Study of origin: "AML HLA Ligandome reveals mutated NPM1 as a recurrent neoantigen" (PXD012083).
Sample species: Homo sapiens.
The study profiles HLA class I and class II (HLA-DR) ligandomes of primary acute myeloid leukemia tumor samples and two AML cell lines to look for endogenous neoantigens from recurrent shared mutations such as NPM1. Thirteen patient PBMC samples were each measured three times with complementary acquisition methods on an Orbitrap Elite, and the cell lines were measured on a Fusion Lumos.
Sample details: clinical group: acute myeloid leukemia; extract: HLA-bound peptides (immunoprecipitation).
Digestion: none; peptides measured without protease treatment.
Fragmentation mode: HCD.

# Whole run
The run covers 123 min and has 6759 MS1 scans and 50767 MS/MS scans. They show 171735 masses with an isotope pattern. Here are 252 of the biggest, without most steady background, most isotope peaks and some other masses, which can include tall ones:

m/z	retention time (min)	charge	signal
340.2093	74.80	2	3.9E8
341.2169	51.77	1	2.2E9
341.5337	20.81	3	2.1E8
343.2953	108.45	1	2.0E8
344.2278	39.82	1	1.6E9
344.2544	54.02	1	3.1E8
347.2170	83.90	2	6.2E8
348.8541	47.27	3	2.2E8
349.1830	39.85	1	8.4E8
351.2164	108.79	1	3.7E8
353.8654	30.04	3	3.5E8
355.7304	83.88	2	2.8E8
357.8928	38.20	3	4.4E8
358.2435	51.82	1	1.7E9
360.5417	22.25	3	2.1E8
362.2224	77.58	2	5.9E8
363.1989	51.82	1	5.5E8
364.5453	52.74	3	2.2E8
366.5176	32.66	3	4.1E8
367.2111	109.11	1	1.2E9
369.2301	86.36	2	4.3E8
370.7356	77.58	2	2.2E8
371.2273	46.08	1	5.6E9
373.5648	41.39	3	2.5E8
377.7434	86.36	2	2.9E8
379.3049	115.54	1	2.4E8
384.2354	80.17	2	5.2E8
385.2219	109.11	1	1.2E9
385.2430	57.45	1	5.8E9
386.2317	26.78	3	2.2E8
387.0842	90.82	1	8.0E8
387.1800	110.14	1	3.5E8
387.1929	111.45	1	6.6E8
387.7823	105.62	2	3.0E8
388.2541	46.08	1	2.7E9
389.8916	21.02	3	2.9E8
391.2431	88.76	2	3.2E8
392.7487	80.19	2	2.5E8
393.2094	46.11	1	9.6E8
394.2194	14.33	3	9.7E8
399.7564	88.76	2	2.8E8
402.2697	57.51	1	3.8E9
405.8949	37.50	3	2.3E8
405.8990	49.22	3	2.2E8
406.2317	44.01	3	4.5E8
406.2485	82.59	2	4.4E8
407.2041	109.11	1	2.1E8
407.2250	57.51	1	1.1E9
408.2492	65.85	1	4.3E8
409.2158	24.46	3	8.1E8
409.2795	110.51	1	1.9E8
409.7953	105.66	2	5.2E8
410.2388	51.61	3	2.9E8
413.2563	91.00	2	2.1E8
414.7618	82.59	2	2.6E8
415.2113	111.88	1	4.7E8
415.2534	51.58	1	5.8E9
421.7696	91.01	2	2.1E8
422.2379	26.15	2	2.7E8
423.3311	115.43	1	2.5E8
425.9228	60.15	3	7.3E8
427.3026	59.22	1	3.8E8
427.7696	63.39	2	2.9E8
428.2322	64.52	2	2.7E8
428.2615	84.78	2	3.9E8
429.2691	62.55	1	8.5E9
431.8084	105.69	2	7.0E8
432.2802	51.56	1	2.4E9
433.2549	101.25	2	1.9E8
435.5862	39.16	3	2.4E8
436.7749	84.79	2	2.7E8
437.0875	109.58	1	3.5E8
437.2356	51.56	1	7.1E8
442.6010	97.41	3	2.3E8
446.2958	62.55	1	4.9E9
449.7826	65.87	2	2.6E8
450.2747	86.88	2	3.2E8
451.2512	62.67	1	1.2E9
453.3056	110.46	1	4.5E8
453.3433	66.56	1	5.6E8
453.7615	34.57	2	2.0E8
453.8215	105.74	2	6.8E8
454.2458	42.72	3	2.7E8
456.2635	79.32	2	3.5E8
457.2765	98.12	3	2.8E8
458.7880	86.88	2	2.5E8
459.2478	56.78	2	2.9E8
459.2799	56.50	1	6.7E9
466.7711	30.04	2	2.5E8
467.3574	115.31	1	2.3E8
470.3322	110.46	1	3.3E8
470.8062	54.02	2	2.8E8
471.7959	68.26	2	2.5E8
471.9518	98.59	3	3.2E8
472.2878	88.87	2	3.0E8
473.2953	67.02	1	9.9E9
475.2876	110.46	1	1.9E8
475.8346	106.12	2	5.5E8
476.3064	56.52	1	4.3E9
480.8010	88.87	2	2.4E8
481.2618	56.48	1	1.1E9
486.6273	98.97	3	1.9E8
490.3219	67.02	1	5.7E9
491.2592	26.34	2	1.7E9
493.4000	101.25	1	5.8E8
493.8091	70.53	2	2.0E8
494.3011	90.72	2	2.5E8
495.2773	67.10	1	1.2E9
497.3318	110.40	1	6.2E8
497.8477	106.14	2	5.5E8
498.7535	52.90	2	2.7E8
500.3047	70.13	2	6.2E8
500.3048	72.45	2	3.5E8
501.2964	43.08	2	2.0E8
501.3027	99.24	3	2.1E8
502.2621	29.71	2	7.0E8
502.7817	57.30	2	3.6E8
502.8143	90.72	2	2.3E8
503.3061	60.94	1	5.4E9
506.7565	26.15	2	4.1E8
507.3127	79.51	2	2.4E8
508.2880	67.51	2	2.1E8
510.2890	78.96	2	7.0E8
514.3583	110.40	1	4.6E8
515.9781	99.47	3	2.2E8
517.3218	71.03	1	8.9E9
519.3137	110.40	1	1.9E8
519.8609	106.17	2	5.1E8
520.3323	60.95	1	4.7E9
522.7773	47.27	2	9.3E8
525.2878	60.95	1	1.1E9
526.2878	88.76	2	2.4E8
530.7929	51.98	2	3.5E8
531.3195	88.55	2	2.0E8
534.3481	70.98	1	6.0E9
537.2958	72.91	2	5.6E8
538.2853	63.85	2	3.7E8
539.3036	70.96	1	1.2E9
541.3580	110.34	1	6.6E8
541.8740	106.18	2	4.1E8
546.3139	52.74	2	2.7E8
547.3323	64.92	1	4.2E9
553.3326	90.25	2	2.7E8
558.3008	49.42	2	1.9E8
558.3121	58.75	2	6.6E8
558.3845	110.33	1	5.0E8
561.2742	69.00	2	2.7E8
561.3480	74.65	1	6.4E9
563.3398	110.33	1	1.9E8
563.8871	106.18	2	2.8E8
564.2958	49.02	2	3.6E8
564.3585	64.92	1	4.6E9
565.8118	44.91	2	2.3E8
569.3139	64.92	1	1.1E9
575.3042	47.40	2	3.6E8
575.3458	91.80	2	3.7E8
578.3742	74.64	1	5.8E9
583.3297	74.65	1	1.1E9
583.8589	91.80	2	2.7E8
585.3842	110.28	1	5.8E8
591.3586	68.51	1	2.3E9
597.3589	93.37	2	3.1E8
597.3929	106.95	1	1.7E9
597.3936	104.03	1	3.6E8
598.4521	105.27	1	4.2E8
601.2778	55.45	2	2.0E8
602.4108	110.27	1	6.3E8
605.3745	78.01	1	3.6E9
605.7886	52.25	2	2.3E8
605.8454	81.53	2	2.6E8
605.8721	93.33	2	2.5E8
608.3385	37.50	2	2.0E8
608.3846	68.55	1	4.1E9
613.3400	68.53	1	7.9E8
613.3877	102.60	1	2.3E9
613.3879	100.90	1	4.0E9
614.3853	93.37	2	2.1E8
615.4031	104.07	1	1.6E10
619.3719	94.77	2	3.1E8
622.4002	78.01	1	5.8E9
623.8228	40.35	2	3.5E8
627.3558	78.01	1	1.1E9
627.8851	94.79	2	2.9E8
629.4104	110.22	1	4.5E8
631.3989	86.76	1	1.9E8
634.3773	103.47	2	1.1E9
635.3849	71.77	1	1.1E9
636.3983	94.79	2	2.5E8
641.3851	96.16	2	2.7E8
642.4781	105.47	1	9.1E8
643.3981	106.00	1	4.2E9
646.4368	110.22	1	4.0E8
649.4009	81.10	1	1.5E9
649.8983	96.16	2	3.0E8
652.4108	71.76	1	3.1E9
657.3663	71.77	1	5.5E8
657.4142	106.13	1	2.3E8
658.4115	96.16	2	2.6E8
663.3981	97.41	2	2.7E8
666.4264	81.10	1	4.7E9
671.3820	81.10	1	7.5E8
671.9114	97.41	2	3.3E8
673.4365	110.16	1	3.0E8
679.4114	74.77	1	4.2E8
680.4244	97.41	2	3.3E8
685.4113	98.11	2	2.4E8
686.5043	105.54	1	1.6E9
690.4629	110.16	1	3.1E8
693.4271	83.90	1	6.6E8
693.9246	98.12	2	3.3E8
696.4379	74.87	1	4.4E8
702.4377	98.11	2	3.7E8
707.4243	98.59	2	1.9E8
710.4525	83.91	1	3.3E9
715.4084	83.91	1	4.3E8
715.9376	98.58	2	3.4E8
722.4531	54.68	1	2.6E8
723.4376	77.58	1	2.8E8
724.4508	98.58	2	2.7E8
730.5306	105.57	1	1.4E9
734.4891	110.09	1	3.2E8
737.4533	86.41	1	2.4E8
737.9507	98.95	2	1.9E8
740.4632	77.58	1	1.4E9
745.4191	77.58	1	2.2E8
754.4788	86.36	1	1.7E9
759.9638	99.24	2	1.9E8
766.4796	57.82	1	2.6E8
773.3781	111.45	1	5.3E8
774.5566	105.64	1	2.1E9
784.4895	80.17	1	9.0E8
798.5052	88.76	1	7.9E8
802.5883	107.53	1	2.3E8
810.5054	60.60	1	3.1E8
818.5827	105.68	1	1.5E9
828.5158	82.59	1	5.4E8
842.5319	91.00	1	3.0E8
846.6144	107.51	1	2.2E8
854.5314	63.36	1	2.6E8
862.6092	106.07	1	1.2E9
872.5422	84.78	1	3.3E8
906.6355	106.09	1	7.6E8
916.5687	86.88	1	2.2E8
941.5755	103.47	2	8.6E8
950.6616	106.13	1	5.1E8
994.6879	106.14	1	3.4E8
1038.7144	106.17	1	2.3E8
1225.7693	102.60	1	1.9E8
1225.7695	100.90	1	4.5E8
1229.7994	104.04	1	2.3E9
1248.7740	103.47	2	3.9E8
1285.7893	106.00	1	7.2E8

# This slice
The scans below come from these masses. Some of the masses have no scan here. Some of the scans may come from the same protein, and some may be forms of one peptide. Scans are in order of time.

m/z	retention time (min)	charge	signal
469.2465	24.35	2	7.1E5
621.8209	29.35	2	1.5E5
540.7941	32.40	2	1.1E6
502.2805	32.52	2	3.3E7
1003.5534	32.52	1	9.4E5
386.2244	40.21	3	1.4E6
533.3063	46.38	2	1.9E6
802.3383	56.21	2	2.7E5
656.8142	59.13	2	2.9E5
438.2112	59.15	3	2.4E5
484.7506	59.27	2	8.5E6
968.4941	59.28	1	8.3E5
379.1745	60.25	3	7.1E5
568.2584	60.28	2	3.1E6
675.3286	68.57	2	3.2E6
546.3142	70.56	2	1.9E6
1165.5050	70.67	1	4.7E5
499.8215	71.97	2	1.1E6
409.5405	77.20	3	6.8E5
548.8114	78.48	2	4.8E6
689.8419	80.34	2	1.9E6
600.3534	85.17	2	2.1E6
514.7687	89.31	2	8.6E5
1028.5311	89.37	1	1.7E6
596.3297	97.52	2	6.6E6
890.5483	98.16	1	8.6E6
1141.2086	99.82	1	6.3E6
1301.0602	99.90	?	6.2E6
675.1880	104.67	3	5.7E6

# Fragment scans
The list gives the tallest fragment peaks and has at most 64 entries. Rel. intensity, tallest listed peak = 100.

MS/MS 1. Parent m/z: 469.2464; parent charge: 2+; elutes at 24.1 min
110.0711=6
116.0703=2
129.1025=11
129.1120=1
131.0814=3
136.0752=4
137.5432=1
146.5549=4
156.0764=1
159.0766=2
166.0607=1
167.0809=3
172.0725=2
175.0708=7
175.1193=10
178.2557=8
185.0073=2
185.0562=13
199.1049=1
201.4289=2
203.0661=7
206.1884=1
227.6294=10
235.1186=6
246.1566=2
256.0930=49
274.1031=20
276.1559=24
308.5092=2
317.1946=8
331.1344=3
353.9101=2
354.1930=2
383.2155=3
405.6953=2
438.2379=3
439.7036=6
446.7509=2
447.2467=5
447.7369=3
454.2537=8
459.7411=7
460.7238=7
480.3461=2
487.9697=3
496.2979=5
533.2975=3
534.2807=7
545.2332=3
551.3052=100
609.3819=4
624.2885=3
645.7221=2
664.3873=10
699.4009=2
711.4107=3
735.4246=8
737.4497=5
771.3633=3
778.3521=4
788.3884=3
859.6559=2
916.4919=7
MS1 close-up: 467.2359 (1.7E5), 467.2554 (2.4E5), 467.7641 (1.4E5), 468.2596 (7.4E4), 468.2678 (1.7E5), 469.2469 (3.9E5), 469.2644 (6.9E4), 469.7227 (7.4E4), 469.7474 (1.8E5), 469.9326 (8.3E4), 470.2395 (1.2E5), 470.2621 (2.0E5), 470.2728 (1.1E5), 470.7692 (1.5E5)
Fragment ions: {"175.1193": "y1 +R", "246.1566": "y2 +A", "317.1946": "y3 +A", "454.2537": "y4 +H", "227.6294": "y4 2+", "551.3052": "y5 +P", "276.1559": "y5 2+", "664.3873": "y6 +L", "735.4246": "y7 +A", "203.0661": "b2 +DS", "274.1031": "b3 +A", "534.2807": "y5-NH3", "185.0562": "b2-H2O", "256.0930": "b3-H2O", "175.0708": "a2", "131.0814": "int SA-CO", "159.0766": "int SA", "235.1186": "int PH", "110.0711": "H immonium", "129.1120": "R immonium"}
Proposed peptide: DSALPHAAR
Certainty: 99%
Lower-ranked matches: nothing close
Source protein: E3 ubiquitin-protein ligase makorin-3 (MKRN3, Q13064)

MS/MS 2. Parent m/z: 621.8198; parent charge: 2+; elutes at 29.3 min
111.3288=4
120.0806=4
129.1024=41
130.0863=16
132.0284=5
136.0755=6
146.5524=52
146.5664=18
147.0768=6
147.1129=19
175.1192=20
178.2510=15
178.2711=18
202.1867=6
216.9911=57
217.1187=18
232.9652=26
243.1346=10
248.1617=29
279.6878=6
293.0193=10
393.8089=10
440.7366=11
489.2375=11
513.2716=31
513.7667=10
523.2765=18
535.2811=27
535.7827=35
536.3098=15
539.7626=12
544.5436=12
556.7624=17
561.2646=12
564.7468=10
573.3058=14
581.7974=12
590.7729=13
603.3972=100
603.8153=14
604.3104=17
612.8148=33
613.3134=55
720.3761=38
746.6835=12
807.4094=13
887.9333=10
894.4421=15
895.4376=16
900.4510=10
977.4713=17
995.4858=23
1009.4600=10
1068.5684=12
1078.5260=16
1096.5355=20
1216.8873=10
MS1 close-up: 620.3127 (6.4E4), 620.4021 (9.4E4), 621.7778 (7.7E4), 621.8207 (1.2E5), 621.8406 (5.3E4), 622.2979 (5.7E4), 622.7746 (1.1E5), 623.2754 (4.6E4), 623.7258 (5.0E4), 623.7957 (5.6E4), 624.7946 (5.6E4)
Fragment ions: {"147.1129": "y1 +K", "248.1617": "y2 +T", "523.2765": "y5 +SST", "720.3761": "b6", "807.4094": "b7 +S", "894.4421": "b8 +S", "995.4858": "b9 +T", "1096.5355": "b10 +T", "129.1024": "y1-H2O", "130.0863": "y1-NH3", "977.4713": "b9-H2O", "489.2375": "b9-H2O 2+", "1078.5260": "b10-H2O", "539.7626": "b10-H2O 2+", "612.8148": "precursor-H2O 2+", "613.3134": "precursor-NH3 2+", "120.0806": "F immonium", "895.4376": "b8 iso1"}
Proposed peptide: RLFTSDSSTTK
Certainty: 99%
Lower-ranked matches: nothing close
Source protein: Cell division cycle protein 27 homolog (CDC27, P30260)

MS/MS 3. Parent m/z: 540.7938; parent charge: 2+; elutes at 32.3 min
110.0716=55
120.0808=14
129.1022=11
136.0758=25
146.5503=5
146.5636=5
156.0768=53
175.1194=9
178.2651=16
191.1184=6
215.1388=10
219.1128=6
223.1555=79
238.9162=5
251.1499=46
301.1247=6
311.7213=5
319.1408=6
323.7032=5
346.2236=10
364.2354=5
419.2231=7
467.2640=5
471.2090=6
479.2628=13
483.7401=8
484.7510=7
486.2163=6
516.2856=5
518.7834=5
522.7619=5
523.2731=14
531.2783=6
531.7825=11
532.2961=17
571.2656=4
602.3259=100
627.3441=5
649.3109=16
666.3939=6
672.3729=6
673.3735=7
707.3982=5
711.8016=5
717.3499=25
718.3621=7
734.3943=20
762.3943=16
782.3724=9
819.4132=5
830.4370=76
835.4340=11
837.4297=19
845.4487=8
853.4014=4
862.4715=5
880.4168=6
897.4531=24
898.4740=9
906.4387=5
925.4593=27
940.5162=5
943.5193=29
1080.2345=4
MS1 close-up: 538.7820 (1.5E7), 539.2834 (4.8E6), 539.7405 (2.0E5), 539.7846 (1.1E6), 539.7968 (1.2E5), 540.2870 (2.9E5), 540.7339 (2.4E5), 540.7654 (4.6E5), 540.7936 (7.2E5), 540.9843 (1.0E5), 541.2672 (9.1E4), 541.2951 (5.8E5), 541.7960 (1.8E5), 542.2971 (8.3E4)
Fragment ions: {"175.1194": "y1 +R", "602.3259": "y6", "717.3499": "y7 +D", "830.4370": "y8 +I", "943.5193": "y9 +I", "251.1499": "b2 +HI", "364.2354": "b3 +I", "479.2628": "b4 +D", "835.4340": "b8", "346.2236": "b3-H2O", "223.1555": "a2", "531.7825": "precursor-H2O 2+", "110.0716": "H immonium"}
Proposed peptide: HIIDPATSAR
Certainty: 99%
Lower-ranked matches: nothing close
Source protein: Plectin (PLEC, Q15149)

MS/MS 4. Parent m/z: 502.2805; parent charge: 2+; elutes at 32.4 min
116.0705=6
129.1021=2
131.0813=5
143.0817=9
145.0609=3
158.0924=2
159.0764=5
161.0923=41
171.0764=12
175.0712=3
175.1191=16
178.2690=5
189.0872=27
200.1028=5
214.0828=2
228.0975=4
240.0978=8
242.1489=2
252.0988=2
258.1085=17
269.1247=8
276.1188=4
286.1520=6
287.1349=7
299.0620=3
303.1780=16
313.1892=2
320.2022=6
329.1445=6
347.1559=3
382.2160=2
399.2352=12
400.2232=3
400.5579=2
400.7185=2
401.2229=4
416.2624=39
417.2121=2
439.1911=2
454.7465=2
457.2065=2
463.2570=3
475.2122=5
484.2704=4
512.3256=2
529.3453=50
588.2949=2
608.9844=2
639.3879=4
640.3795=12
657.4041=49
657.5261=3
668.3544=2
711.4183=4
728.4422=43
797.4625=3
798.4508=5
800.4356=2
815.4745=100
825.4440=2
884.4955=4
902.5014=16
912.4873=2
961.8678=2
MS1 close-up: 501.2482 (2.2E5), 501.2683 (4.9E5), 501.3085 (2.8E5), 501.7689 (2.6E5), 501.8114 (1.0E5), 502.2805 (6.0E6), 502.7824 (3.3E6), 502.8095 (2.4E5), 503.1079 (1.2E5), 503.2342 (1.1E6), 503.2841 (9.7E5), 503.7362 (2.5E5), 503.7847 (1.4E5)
Fragment ions: {"175.1191": "y1 +R", "303.1780": "y2 +Q", "416.2624": "y3 +I", "529.3453": "y4 +I", "657.4041": "y5 +Q", "728.4422": "y6 +A", "815.4745": "y7 +S", "902.5014": "y8 +S", "189.0872": "b2 +TS", "276.1188": "b3 +S", "347.1559": "b4 +A", "475.2122": "b5 +Q", "588.2949": "b6 +I", "158.0924": "y1-NH3", "286.1520": "y2-NH3", "399.2352": "y3-NH3", "640.3795": "y5-NH3", "711.4183": "y6-NH3", "797.4625": "y7-H2O", "798.4508": "y7-NH3", "884.4955": "y8-H2O", "171.0764": "b2-H2O", "258.1085": "b3-H2O", "329.1445": "b4-H2O", "457.2065": "b5-H2O", "161.0923": "a2", "131.0813": "int SA-CO", "159.0764": "int SA", "175.0712": "int SS", "200.1028": "int AQ", "242.1489": "int QI", "269.1247": "int SAQ-H2O", "287.1349": "int SAQ", "313.1892": "int AQI"}
Proposed peptide: TSSAQIIQR
Certainty: 99%
Lower-ranked matches: nothing close
Source protein: RNA-binding protein 7 (RBM7, Q9Y580)

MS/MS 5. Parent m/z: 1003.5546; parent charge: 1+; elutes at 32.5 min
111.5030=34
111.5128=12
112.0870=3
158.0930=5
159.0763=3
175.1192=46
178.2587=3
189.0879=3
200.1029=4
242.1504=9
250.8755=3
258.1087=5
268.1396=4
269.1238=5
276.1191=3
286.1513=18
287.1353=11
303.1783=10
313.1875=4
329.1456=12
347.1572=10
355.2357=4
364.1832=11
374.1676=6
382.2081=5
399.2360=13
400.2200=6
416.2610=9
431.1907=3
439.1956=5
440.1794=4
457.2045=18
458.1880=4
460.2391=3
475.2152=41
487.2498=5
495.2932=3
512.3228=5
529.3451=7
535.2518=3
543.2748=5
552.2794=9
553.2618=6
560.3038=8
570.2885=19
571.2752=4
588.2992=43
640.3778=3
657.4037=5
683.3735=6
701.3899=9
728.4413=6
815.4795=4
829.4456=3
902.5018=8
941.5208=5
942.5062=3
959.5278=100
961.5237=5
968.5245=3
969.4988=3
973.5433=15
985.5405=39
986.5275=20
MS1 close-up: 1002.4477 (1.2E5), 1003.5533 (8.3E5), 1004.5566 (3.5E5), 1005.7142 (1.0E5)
The same neutral mass as scan 4, in a different charge state and at about the same time. Shared peaks include scan 4's y1, y2, y3, y4, y5, y6, y7 and y8.
Fragment ions: {"175.1192": "y1 +R", "303.1783": "y2 +Q", "416.2610": "y3 +I", "529.3451": "y4 +I", "657.4037": "y5 +Q", "728.4413": "y6 +A", "815.4795": "y7 +S", "902.5018": "y8 +S", "189.0879": "b2 +TS", "276.1191": "b3 +S", "347.1572": "b4 +A", "475.2152": "b5 +Q", "588.2992": "b6 +I", "701.3899": "b7 +I", "829.4456": "b8 +Q", "512.3228": "y4-NH3", "640.3778": "y5-NH3", "329.1456": "b4-H2O", "457.2045": "b5-H2O", "458.1880": "b5-NH3", "570.2885": "b6-H2O", "571.2752": "b6-NH3", "683.3735": "b7-H2O", "560.3038": "a6", "985.5405": "precursor-H2O", "986.5275": "precursor-NH3", "159.0763": "int SA", "200.1029": "int AQ", "242.1504": "int QI", "269.1238": "int SAQ-H2O", "287.1353": "int SAQ", "313.1875": "int AQI", "355.2357": "int QII", "374.1676": "int SSAQ", "400.2200": "int SAQI", "112.0870": "R-NH3 immonium"}
Proposed peptide: TSSAQIIQR
Certainty: 99%
Lower-ranked matches: nothing close
Source protein: RNA-binding protein 7 (RBM7, Q9Y580)

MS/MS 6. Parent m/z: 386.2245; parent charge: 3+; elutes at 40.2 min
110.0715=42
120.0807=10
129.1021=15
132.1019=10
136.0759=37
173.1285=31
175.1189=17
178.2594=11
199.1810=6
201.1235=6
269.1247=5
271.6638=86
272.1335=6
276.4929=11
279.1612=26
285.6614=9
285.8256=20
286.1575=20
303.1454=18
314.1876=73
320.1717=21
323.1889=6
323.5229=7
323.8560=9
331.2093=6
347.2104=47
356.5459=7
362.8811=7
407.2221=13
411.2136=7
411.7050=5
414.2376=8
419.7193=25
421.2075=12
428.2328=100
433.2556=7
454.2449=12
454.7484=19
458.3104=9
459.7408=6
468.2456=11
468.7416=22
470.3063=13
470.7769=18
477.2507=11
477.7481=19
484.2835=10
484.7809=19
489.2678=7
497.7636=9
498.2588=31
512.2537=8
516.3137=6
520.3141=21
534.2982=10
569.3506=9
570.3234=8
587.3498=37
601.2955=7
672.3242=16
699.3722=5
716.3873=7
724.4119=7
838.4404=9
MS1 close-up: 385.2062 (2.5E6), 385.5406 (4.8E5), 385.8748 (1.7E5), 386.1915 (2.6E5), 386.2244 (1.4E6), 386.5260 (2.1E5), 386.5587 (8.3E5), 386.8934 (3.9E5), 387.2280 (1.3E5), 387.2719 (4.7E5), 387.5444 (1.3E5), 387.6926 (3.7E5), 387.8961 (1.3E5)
Fragment ions: {"458.3104": "y4", "587.3498": "y5 +E", "724.4119": "y6 +H", "320.1717": "b2 +YR", "433.2556": "b3 +L", "570.3234": "b4 +H", "285.6614": "b4 2+", "428.2328": "b6 2+ +ER", "484.7809": "b7 2+ +L", "303.1454": "b2-NH3", "838.4404": "b6-NH3", "419.7193": "b6-NH3 2+", "110.0715": "H immonium", "136.0759": "Y immonium"}
Proposed peptide: YRLHERLVA
Certainty: 99%
Lower-ranked matches: nothing close
Source protein: Plectin (PLEC, Q15149)

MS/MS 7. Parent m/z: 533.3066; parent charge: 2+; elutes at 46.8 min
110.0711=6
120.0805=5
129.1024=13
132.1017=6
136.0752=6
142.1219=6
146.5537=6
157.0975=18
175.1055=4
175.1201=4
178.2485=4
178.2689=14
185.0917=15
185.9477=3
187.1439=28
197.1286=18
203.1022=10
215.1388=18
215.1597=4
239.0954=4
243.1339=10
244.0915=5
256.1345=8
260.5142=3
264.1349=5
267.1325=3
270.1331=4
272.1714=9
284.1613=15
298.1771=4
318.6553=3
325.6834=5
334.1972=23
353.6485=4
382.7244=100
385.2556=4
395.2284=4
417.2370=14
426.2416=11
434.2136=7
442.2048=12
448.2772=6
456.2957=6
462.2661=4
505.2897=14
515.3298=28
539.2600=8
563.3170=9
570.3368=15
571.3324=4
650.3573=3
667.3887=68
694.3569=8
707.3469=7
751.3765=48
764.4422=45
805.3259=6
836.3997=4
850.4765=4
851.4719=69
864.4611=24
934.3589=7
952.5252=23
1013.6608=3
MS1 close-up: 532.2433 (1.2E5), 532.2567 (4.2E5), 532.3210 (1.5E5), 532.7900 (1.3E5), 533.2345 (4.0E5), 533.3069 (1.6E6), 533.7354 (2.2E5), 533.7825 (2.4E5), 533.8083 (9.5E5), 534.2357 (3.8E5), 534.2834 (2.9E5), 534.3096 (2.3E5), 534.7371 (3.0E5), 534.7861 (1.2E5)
Fragment ions: {"175.1201": "y1 +R", "272.1714": "y2 +P", "385.2556": "y3 +L", "456.2957": "y4 +A", "570.3368": "y5 +N", "667.3887": "y6 +P", "334.1972": "y6 2+", "764.4422": "y7 +P", "382.7244": "y7 2+", "851.4719": "y8 +S", "426.2416": "y8 2+", "952.5252": "y9 +T", "215.1388": "b2 +IT", "650.3573": "y6-NH3", "325.6834": "y6-NH3 2+", "417.2370": "y8-H2O 2+", "197.1286": "b2-H2O", "284.1613": "b3-H2O", "187.1439": "a2", "157.0975": "int SP-CO", "185.0917": "int SP"}
Proposed peptide: ITSPPNALPR
Certainty: 99%
Lower-ranked matches: nothing close
Source protein: Cell division cycle protein 27 homolog (CDC27, P30260)

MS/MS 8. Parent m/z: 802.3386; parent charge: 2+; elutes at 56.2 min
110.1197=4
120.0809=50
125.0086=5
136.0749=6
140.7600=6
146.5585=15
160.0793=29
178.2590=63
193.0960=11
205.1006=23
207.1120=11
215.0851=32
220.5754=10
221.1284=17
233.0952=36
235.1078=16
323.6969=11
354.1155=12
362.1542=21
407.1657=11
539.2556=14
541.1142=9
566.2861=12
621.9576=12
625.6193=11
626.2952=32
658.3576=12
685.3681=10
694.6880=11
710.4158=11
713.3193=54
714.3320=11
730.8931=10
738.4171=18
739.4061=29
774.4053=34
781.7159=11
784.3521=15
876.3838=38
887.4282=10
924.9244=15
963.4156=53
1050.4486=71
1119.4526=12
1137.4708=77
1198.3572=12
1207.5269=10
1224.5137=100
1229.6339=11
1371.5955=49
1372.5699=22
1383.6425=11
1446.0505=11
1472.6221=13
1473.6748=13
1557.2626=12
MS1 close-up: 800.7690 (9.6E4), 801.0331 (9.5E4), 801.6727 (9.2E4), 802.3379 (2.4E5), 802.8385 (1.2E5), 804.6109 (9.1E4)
Fragment ions: {"539.2556": "y5", "626.2952": "y6 +S", "713.3193": "y7 +S", "876.3838": "y8 +Y", "963.4156": "y9 +S", "1050.4486": "y10 +S", "1137.4708": "y11 +S", "1224.5137": "y12 +S", "1371.5955": "y13 +F", "1472.6221": "y14 +T", "233.0952": "b2 +MT", "215.0851": "b2-H2O", "362.1542": "b3-H2O", "205.1006": "a2", "207.1120": "int FS-CO", "235.1078": "int FS", "120.0809": "F immonium", "136.0749": "Y immonium"}
Proposed peptide: MTFSSSSYSSSGYGR
Certainty: 99%
Lower-ranked matches: nothing close
Source protein: Plectin (PLEC, Q15149)

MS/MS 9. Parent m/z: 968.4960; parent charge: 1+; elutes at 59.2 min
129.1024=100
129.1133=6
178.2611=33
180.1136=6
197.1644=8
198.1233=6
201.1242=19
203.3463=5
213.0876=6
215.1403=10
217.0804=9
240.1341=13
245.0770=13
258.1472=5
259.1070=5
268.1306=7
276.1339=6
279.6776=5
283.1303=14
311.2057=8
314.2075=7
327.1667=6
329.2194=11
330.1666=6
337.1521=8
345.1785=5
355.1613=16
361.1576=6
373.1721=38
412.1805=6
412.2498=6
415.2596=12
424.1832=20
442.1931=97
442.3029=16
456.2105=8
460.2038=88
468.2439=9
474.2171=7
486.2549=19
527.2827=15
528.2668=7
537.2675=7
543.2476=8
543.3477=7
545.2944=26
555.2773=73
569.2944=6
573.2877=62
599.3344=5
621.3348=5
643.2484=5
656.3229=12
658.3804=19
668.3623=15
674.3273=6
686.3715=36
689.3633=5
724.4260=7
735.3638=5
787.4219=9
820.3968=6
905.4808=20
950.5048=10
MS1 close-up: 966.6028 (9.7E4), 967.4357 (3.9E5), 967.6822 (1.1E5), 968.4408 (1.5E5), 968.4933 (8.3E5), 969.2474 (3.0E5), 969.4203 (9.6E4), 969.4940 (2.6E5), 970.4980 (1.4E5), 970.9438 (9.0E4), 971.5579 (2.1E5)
Fragment ions: {"283.1303": "y2 +TY", "724.4260": "y6", "245.0770": "b2 +DE", "373.1721": "b3 +K", "460.2038": "b4 +S", "573.2877": "b5 +I", "686.3715": "b6 +I", "787.4219": "b7 +T", "442.1931": "b4-H2O", "555.2773": "b5-H2O", "668.3623": "b6-H2O", "217.0804": "a2", "345.1785": "a3", "545.2944": "a5", "658.3804": "a6", "201.1242": "int SI", "215.1403": "int IT", "240.1341": "int EK-H2O", "258.1472": "int EK", "311.2057": "int KSI-H2O", "314.2075": "int SII", "329.2194": "int KSI", "442.3029": "int KSII"}
Proposed peptide: DEKSIITY
Certainty: 99%
Lower-ranked matches: nothing close
Source protein: Plectin (PLEC, Q15149) (or a close relative)

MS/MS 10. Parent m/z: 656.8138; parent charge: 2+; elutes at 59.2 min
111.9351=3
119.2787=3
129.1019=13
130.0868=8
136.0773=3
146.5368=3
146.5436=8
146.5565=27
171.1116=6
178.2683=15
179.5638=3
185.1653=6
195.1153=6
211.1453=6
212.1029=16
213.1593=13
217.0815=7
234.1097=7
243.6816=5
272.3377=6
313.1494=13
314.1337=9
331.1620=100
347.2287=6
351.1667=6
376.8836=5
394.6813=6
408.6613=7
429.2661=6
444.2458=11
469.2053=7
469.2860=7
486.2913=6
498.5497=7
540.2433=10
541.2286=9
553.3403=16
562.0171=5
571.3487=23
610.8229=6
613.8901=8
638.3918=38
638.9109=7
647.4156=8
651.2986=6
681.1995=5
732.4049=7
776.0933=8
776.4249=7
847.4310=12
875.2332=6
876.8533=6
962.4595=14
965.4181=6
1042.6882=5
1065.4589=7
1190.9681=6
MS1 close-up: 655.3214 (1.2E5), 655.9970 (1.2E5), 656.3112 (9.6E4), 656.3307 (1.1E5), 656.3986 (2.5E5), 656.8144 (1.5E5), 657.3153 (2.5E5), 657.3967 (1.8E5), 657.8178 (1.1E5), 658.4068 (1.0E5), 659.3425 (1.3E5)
Fragment ions: {"351.1667": "y3 +CTK", "217.0815": "b2 +DT", "732.4049": "b6", "847.4310": "b7 +D", "962.4595": "b8 +D", "1065.4589": "b9 +C", "129.1019": "y1-H2O", "130.0868": "y1-NH3"}
Proposed peptide: DTIRFVDDCTK
Certainty: 90%
Lower-ranked matches: nothing close
Source protein: Protein mono-ADP-ribosyltransferase PARP14 (PARP14, Q460N5)

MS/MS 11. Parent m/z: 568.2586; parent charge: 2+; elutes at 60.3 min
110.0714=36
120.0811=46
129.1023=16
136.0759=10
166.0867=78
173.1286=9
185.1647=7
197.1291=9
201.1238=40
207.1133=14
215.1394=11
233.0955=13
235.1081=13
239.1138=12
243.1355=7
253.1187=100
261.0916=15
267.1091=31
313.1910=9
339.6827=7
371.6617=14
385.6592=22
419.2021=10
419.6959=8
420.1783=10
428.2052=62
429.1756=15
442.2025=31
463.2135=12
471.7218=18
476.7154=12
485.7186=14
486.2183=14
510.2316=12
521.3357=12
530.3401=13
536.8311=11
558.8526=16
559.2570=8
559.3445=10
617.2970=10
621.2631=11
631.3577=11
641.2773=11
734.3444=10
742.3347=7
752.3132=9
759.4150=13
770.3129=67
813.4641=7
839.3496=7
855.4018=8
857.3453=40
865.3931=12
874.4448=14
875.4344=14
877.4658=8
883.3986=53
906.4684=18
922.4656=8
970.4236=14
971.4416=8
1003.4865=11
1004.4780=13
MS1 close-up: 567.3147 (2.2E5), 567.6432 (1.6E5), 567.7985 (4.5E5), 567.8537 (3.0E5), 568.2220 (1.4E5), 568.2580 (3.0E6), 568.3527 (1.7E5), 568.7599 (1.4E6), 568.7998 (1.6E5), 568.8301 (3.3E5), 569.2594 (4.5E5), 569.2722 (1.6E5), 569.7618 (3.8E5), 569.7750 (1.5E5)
Fragment ions: {"166.0867": "y1 +F", "253.1187": "y2 +S", "267.1091": "b2 +HE", "510.2316": "b4 +KD", "641.2773": "b5 +M", "770.3129": "b6 +E", "385.6592": "b6 2+", "883.3986": "b7 +L", "442.2025": "b7 2+", "970.4236": "b8 +S", "485.7186": "b8 2+", "235.1081": "y2-H2O", "865.3931": "b7-H2O", "476.7154": "b8-H2O 2+", "239.1138": "a2", "855.4018": "a7", "559.2570": "precursor-H2O 2+", "173.1286": "int LS-CO", "201.1238": "int LS", "215.1394": "int EL-CO", "233.0955": "int ME-CO", "243.1355": "int EL", "261.0916": "int ME", "110.0714": "H immonium", "120.0811": "F immonium", "486.2183": "b8 2+ iso1"}
Proposed peptide: HEKDMELSF
Certainty: 99%
Lower-ranked matches: nothing close
Source protein: E3 ubiquitin-protein ligase makorin-3 (MKRN3, Q13064) (or a close relative)

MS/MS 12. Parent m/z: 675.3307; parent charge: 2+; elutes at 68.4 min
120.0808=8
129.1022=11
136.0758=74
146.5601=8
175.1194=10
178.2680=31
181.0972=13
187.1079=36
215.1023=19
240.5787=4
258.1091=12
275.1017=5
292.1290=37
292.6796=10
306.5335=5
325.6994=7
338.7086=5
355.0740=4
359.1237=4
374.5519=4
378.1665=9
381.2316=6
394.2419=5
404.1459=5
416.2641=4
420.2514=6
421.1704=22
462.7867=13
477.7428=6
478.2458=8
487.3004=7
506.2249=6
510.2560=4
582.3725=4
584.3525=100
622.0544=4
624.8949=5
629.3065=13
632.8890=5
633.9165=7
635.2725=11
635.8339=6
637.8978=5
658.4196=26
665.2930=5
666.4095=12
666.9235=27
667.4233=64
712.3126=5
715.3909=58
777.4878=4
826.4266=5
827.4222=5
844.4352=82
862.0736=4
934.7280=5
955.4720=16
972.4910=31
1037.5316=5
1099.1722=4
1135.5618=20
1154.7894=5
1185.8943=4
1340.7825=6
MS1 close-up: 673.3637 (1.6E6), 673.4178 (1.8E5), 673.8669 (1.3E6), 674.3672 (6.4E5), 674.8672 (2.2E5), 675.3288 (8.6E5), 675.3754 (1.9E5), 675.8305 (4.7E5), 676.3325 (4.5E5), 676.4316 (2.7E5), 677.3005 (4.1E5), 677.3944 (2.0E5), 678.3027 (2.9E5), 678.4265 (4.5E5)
Fragment ions: {"175.1194": "y1 +R", "416.2641": "y3 +QL", "487.3004": "y4 +A", "584.3525": "y5 +P", "292.6796": "y5 2+", "715.3909": "y6 +M", "844.4352": "y7 +E", "972.4910": "y8 +Q", "1135.5618": "y9 +Y", "215.1023": "b2 +DV", "378.1665": "b3 +Y", "506.2249": "b4 +Q", "635.2725": "b5 +E", "826.4266": "y7-H2O", "955.4720": "y8-NH3", "477.7428": "y8-H2O 2+", "187.1079": "a2", "258.1091": "int QE", "292.1290": "int YQ", "421.1704": "int YQE", "136.0758": "Y immonium"}
Proposed peptide: DVYQEMPAQLR
Certainty: 99%
Lower-ranked matches: nothing close
Source protein: 2-oxoisovalerate dehydrogenase subunit alpha, mitochondrial (BCKDHA, P12694)

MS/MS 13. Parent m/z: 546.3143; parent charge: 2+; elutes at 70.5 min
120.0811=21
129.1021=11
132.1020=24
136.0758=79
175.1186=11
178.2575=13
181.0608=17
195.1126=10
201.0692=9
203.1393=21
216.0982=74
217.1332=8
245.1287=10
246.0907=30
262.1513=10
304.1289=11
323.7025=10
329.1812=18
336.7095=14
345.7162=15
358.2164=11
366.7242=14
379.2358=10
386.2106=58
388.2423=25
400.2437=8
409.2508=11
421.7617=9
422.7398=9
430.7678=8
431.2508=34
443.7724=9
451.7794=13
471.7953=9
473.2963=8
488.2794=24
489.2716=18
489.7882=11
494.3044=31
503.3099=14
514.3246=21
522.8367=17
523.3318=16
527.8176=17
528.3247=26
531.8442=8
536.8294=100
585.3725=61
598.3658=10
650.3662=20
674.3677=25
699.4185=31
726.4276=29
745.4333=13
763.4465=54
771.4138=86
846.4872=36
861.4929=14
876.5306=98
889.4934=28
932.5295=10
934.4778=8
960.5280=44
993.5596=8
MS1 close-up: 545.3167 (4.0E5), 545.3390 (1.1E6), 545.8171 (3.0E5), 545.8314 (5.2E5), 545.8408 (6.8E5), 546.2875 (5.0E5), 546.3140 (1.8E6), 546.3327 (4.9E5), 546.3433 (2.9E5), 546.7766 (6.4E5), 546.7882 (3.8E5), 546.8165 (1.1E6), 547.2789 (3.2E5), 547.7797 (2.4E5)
Fragment ions: {"132.1020": "y1 +L", "203.1393": "y2 +A", "650.3662": "y5 +RQY", "763.4465": "y6 +L", "876.5306": "y7 +L", "216.0982": "b2 +SQ", "329.1812": "b3 +L", "598.3658": "b5 +LR", "726.4276": "b6 +Q", "889.4934": "b7 +Y", "960.5280": "b8 +A", "861.4929": "a7", "932.5295": "a8", "136.0758": "Y immonium"}
Proposed peptide: SQLLRQYAL
Certainty: 99%
Lower-ranked matches: nothing close
Source protein: Zinc finger protein 169 (ZNF169, Q14929)

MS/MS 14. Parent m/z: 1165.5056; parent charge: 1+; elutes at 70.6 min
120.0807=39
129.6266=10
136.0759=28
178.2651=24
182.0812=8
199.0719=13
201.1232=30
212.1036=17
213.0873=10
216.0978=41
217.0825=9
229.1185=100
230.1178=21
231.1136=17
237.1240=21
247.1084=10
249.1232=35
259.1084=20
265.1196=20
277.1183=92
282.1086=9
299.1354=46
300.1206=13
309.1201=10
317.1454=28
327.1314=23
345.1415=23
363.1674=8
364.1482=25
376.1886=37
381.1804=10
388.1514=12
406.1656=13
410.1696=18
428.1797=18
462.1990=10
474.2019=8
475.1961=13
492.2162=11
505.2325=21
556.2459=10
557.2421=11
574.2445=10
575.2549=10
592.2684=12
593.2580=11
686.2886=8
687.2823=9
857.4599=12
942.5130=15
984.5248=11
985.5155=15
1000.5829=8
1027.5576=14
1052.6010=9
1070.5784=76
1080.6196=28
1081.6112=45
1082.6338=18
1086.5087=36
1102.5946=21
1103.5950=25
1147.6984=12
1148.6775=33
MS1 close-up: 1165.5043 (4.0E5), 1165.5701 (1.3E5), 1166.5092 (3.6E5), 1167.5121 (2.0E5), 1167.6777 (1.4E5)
Fragment ions: {"182.0812": "y1 +Y", "345.1415": "y2 +Y", "574.2445": "y4 +QT", "229.1185": "b2 +VE", "376.1886": "b3 +F", "505.2325": "b4 +E", "592.2684": "b5 +S", "327.1314": "y2-H2O", "428.1797": "y3-H2O", "556.2459": "y4-H2O", "201.1232": "a2", "299.1354": "int SQT-H2O", "317.1454": "int SQT", "364.1482": "int FES", "120.0807": "F immonium", "136.0759": "Y immonium"}
Proposed peptide: VEFESQTYY
Certainty: 99%
Lower-ranked matches: nothing close
Source protein: E3 ubiquitin-protein ligase UBR3 (UBR3, Q6ZT12)

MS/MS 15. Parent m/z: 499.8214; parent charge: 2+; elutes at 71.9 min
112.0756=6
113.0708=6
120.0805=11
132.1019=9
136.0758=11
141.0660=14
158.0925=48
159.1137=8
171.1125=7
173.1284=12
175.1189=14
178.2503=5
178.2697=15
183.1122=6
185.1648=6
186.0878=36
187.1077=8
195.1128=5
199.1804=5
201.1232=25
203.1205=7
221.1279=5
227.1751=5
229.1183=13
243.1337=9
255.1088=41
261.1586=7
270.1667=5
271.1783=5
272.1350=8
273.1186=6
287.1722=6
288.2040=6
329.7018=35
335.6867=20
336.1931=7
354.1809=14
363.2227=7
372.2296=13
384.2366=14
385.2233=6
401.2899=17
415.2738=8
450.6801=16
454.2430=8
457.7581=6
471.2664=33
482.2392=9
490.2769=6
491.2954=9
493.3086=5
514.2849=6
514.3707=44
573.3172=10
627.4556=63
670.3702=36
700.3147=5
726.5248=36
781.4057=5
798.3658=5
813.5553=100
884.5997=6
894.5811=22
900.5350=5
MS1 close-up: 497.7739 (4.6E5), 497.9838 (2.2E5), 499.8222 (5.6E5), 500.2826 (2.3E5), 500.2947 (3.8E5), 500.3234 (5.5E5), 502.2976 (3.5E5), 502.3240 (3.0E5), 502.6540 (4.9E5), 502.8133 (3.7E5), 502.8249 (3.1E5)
Fragment ions: {"175.1189": "y1 +R", "288.2040": "y2 +I", "401.2899": "y3 +I", "514.3707": "y4 +I", "627.4556": "y5 +I", "726.5248": "y6 +V", "813.5553": "y7 +S", "884.5997": "y8 +A", "186.0878": "b2 +NA", "273.1186": "b3 +S", "271.1783": "y2-NH3", "255.1088": "b3-H2O", "354.1809": "b4-H2O", "158.0925": "a2", "159.1137": "int SV-CO", "187.1077": "int SV", "199.1804": "int II-CO", "227.1751": "int II"}
Proposed peptide: NASVIIIIR
Certainty: 99%
Lower-ranked matches: nothing close
Source protein: E3 ubiquitin-protein ligase UBR3 (UBR3, Q6ZT12)

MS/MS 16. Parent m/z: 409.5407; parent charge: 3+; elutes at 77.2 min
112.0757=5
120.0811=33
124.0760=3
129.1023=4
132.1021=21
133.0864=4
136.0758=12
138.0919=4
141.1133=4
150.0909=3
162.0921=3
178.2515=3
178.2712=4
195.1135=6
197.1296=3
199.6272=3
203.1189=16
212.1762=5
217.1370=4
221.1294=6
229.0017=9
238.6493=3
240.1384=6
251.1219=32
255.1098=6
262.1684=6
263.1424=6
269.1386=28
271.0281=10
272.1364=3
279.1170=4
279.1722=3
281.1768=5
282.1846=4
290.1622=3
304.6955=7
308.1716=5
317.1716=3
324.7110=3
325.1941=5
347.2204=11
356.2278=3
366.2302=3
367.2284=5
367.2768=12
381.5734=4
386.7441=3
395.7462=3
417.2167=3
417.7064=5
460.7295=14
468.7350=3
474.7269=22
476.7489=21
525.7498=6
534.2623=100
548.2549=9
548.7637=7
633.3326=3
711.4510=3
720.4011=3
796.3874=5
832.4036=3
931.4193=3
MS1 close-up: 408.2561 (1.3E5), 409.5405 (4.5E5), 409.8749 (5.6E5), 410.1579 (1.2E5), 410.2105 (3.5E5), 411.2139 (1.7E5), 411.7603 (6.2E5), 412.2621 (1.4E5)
Fragment ions: -
Proposed peptide: unassigned

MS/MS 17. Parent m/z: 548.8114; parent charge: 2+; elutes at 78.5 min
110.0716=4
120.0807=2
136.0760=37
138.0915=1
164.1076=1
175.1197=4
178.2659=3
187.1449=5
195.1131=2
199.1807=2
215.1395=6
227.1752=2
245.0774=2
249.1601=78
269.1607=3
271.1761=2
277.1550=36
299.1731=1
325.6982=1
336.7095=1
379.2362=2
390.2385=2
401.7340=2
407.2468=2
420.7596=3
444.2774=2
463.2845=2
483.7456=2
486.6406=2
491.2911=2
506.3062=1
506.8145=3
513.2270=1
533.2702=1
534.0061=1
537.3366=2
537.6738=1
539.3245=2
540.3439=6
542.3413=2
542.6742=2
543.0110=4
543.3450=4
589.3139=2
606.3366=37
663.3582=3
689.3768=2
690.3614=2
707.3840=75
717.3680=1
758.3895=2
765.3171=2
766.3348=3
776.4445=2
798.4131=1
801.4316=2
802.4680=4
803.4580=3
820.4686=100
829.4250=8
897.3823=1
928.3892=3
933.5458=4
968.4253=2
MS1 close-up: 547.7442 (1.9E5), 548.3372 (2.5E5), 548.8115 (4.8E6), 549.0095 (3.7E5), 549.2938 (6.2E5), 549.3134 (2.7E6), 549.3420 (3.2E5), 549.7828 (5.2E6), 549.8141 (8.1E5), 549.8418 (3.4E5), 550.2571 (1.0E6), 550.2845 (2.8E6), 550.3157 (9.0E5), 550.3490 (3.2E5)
Fragment ions: {"175.1197": "y1 +R", "606.3366": "y6", "707.3840": "y7 +T", "820.4686": "y8 +I", "933.5458": "y9 +I", "277.1550": "b2 +YI", "390.2385": "b3 +I", "491.2911": "b4 +T", "271.1761": "y2-NH3", "589.3139": "y6-NH3", "689.3768": "y7-H2O", "690.3614": "y7-NH3", "401.7340": "y8-H2O 2+", "249.1601": "a2", "187.1449": "int IT-CO", "199.1807": "int II-CO", "215.1395": "int IT", "227.1752": "int II", "120.0807": "F immonium", "136.0760": "Y immonium"}
Proposed peptide: YIITGGGFLR
Certainty: 95%
Lower-ranked matches: nothing close
Source protein: Protein mono-ADP-ribosyltransferase PARP14 (PARP14, Q460N5)

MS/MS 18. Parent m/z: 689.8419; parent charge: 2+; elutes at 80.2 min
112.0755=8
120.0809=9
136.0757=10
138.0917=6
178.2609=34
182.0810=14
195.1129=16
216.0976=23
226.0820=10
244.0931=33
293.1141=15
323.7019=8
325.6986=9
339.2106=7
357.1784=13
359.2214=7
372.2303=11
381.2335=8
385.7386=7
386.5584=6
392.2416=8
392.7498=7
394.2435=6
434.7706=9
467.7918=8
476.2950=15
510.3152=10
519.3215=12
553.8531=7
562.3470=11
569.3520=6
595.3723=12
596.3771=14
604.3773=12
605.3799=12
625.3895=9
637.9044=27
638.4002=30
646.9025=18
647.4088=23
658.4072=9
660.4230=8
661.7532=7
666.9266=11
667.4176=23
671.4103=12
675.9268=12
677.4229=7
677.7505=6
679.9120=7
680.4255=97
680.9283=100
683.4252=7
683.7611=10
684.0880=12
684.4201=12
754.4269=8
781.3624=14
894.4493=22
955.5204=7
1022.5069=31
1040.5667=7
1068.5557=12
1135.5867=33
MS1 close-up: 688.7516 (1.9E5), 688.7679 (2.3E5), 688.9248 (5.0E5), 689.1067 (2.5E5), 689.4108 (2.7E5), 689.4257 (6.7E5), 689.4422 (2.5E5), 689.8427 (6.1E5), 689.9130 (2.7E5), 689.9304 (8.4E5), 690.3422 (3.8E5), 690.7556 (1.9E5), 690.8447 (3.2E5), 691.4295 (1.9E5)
Fragment ions: {"182.0810": "y1 +Y", "781.3624": "y5", "894.4493": "y6 +L", "1022.5069": "y7 +Q", "1135.5867": "y8 +L", "244.0931": "b2 +NE", "357.1784": "b3 +L", "754.4269": "b6 +QLR", "1068.5557": "b8 +WQ", "293.1141": "y2-H2O", "226.0820": "b2-H2O", "216.0976": "a2", "1040.5667": "a8", "136.0757": "Y immonium"}
Proposed peptide: NELQLRWQEY
Certainty: 99%
Lower-ranked matches: nothing close
Source protein: Plectin (PLEC, Q15149)

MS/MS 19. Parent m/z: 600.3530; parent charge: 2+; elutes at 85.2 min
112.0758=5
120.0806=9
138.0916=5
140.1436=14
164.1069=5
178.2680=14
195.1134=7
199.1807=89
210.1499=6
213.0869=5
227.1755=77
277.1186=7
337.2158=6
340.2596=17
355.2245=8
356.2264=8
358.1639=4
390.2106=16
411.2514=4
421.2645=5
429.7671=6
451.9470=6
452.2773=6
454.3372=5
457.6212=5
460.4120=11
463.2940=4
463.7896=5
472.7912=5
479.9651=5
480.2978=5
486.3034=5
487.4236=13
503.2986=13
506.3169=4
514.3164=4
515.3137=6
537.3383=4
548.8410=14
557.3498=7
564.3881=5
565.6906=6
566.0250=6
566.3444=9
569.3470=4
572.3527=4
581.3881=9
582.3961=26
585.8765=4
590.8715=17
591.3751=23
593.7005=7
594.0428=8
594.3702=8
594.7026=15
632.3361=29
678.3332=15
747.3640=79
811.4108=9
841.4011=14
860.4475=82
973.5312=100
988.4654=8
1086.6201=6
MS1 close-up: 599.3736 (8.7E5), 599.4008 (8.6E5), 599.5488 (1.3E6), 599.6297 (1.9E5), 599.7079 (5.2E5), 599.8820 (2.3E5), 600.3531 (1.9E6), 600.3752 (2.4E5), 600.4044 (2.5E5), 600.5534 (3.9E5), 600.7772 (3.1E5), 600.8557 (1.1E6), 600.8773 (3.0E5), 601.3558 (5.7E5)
Fragment ions: {"390.2106": "y4", "503.2986": "y5 +L", "632.3361": "y6 +E", "747.3640": "y7 +D", "860.4475": "y8 +I", "973.5312": "y9 +I", "1086.6201": "y10 +I", "227.1755": "b2 +LI", "340.2596": "b3 +I", "199.1807": "a2", "358.1639": "int IDE"}
Proposed peptide: LIIIDELGRGT
Certainty: 90%
Lower-ranked matches: LILIDELGRGT, probability 10%
I/L variants: identical fragment masses.
Source protein: DNA mismatch repair protein Msh2 (MSH2, P43246) (or a close relative)

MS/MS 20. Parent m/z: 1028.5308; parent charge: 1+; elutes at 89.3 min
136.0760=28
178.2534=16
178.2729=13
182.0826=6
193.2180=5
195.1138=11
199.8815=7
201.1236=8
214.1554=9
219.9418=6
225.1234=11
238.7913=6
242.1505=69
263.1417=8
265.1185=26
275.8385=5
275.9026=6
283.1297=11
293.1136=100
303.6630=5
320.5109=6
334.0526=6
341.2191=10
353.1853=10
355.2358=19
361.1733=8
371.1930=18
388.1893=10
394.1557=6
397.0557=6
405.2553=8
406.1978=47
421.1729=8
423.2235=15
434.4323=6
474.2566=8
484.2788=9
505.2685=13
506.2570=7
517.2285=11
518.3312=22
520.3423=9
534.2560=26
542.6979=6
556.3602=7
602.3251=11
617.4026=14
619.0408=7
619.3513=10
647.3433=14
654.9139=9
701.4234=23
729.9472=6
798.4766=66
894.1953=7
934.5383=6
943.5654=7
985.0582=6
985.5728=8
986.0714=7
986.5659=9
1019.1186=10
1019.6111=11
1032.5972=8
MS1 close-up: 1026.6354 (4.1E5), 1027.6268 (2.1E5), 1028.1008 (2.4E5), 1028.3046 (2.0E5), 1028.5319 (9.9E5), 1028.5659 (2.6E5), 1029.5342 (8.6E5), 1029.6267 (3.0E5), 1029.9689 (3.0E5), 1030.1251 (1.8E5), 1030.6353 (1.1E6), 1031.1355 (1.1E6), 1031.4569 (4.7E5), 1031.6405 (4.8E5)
Fragment ions: {"182.0826": "y1 +Y", "283.1297": "y2 +T", "293.1136": "b2 +YE", "406.1978": "b3 +L", "534.2560": "b4 +Q", "647.3433": "b5 +L", "517.2285": "b4-NH3", "265.1185": "a2", "341.2191": "int QLV", "353.1853": "int ELQ-H2O", "355.2358": "int LQL", "371.1930": "int ELQ", "484.2788": "int ELQL", "136.0760": "Y immonium"}
Proposed peptide: YELQLVTY
Certainty: 99%
Lower-ranked matches: nothing close
Source protein: Plectin (PLEC, Q15149)

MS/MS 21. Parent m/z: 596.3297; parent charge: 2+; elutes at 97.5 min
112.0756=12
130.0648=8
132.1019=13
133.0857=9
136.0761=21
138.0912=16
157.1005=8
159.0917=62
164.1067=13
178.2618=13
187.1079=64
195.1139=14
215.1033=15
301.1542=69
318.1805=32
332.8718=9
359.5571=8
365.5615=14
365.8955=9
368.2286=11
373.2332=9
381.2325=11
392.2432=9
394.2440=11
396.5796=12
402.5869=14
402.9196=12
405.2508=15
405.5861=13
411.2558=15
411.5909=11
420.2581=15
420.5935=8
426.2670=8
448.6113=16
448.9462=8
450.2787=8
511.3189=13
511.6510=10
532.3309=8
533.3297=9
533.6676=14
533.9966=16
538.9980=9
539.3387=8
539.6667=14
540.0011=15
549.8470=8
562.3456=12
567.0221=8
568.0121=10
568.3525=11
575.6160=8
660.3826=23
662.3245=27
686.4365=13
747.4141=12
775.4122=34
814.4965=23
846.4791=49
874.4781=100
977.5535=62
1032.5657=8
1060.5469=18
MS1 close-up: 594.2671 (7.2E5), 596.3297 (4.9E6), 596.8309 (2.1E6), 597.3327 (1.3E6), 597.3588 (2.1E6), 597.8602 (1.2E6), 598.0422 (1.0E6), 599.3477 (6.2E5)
Fragment ions: {"132.1019": "y1 +L", "318.1805": "y2 +W", "686.4365": "y5 +RIV", "814.4965": "y6 +Q", "977.5535": "y7 +Y", "215.1033": "b2 +DV", "662.3245": "b5 +YQR", "775.4122": "b6 +I", "874.4781": "b7 +V", "1060.5469": "b8 +W", "187.1079": "a2", "747.4141": "a6", "846.4791": "a7", "1032.5657": "a8", "136.0761": "Y immonium", "159.0917": "W immonium"}
Proposed peptide: DVYQRIVWL
Certainty: 99%
Lower-ranked matches: nothing close
Source protein: Thimet oligopeptidase (THOP1, P52888)

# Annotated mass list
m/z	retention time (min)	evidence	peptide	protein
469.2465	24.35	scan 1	DSALPHAAR	MKRN3
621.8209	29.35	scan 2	RLFTSDSSTTK	CDC27
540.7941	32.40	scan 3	HIIDPATSAR	PLEC
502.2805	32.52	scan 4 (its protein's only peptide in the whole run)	TSSAQIIQR	RBM7 (rests on one peptide)
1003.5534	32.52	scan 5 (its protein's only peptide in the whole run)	TSSAQIIQR	RBM7 (rests on one peptide)
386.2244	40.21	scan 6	YRLHERLVA	PLEC
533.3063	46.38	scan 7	ITSPPNALPR	CDC27
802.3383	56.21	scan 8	MTFSSSSYSSSGYGR	PLEC
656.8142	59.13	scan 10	DTIRFVDDCTK	PARP14
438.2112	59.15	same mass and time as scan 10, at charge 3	DTIRFVDDCTK	PARP14
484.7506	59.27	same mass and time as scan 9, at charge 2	DEKSIITY	PLEC (or a close relative)
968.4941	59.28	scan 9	DEKSIITY	PLEC (or a close relative)
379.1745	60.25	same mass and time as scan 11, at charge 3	HEKDMELSF	MKRN3 (or a close relative)
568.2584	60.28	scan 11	HEKDMELSF	MKRN3 (or a close relative)
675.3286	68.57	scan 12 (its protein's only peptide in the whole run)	DVYQEMPAQLR	BCKDHA (rests on one peptide)
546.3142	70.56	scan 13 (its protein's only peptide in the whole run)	SQLLRQYAL	ZNF169 (rests on one peptide)
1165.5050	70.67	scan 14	VEFESQTYY	UBR3
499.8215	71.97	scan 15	NASVIIIIR	UBR3
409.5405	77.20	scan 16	no label	-
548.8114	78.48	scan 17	YIITGGGFLR	PARP14
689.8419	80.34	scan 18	NELQLRWQEY	PLEC
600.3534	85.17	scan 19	LIIIDELGRGT	MSH2 (or a close relative)
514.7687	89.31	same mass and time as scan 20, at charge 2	YELQLVTY	PLEC
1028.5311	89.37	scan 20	YELQLVTY	PLEC
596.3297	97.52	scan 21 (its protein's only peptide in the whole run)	DVYQRIVWL	THOP1 (rests on one peptide)
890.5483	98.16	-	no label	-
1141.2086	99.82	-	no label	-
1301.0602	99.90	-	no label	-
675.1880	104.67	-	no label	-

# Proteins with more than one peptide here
- Scans 1 and 11: 2 peptides of E3 ubiquitin-protein ligase makorin-3 (MKRN3, Q13064). These scans cover residues 45-53 and 293-301 of its 507 residues. 1 of the peptides could also come from a close relative.
- Scans 2 and 7: 2 peptides of Cell division cycle protein 27 homolog (CDC27, P30260). These scans cover residues 367-376 and 380-390 of its 824 residues.
- Scans 3, 6, 8, 9, 18 and 20: 6 peptides of Plectin (PLEC, Q15149). These scans cover residues 384-391, 412-421, 612-620, 1419-1426, 3203-3212 and 4652-4666 of its 4684 residues. 1 of the peptides could also come from a close relative.
- Scans 10 and 17: 2 peptides of Protein mono-ADP-ribosyltransferase PARP14 (PARP14, Q460N5). These scans cover residues 200-210 and 1285-1294 of its 1801 residues.
- Scans 14 and 15: 2 peptides of E3 ubiquitin-protein ligase UBR3 (UBR3, Q6ZT12). These scans cover residues 561-569 and 1819-1827 of its 1888 residues.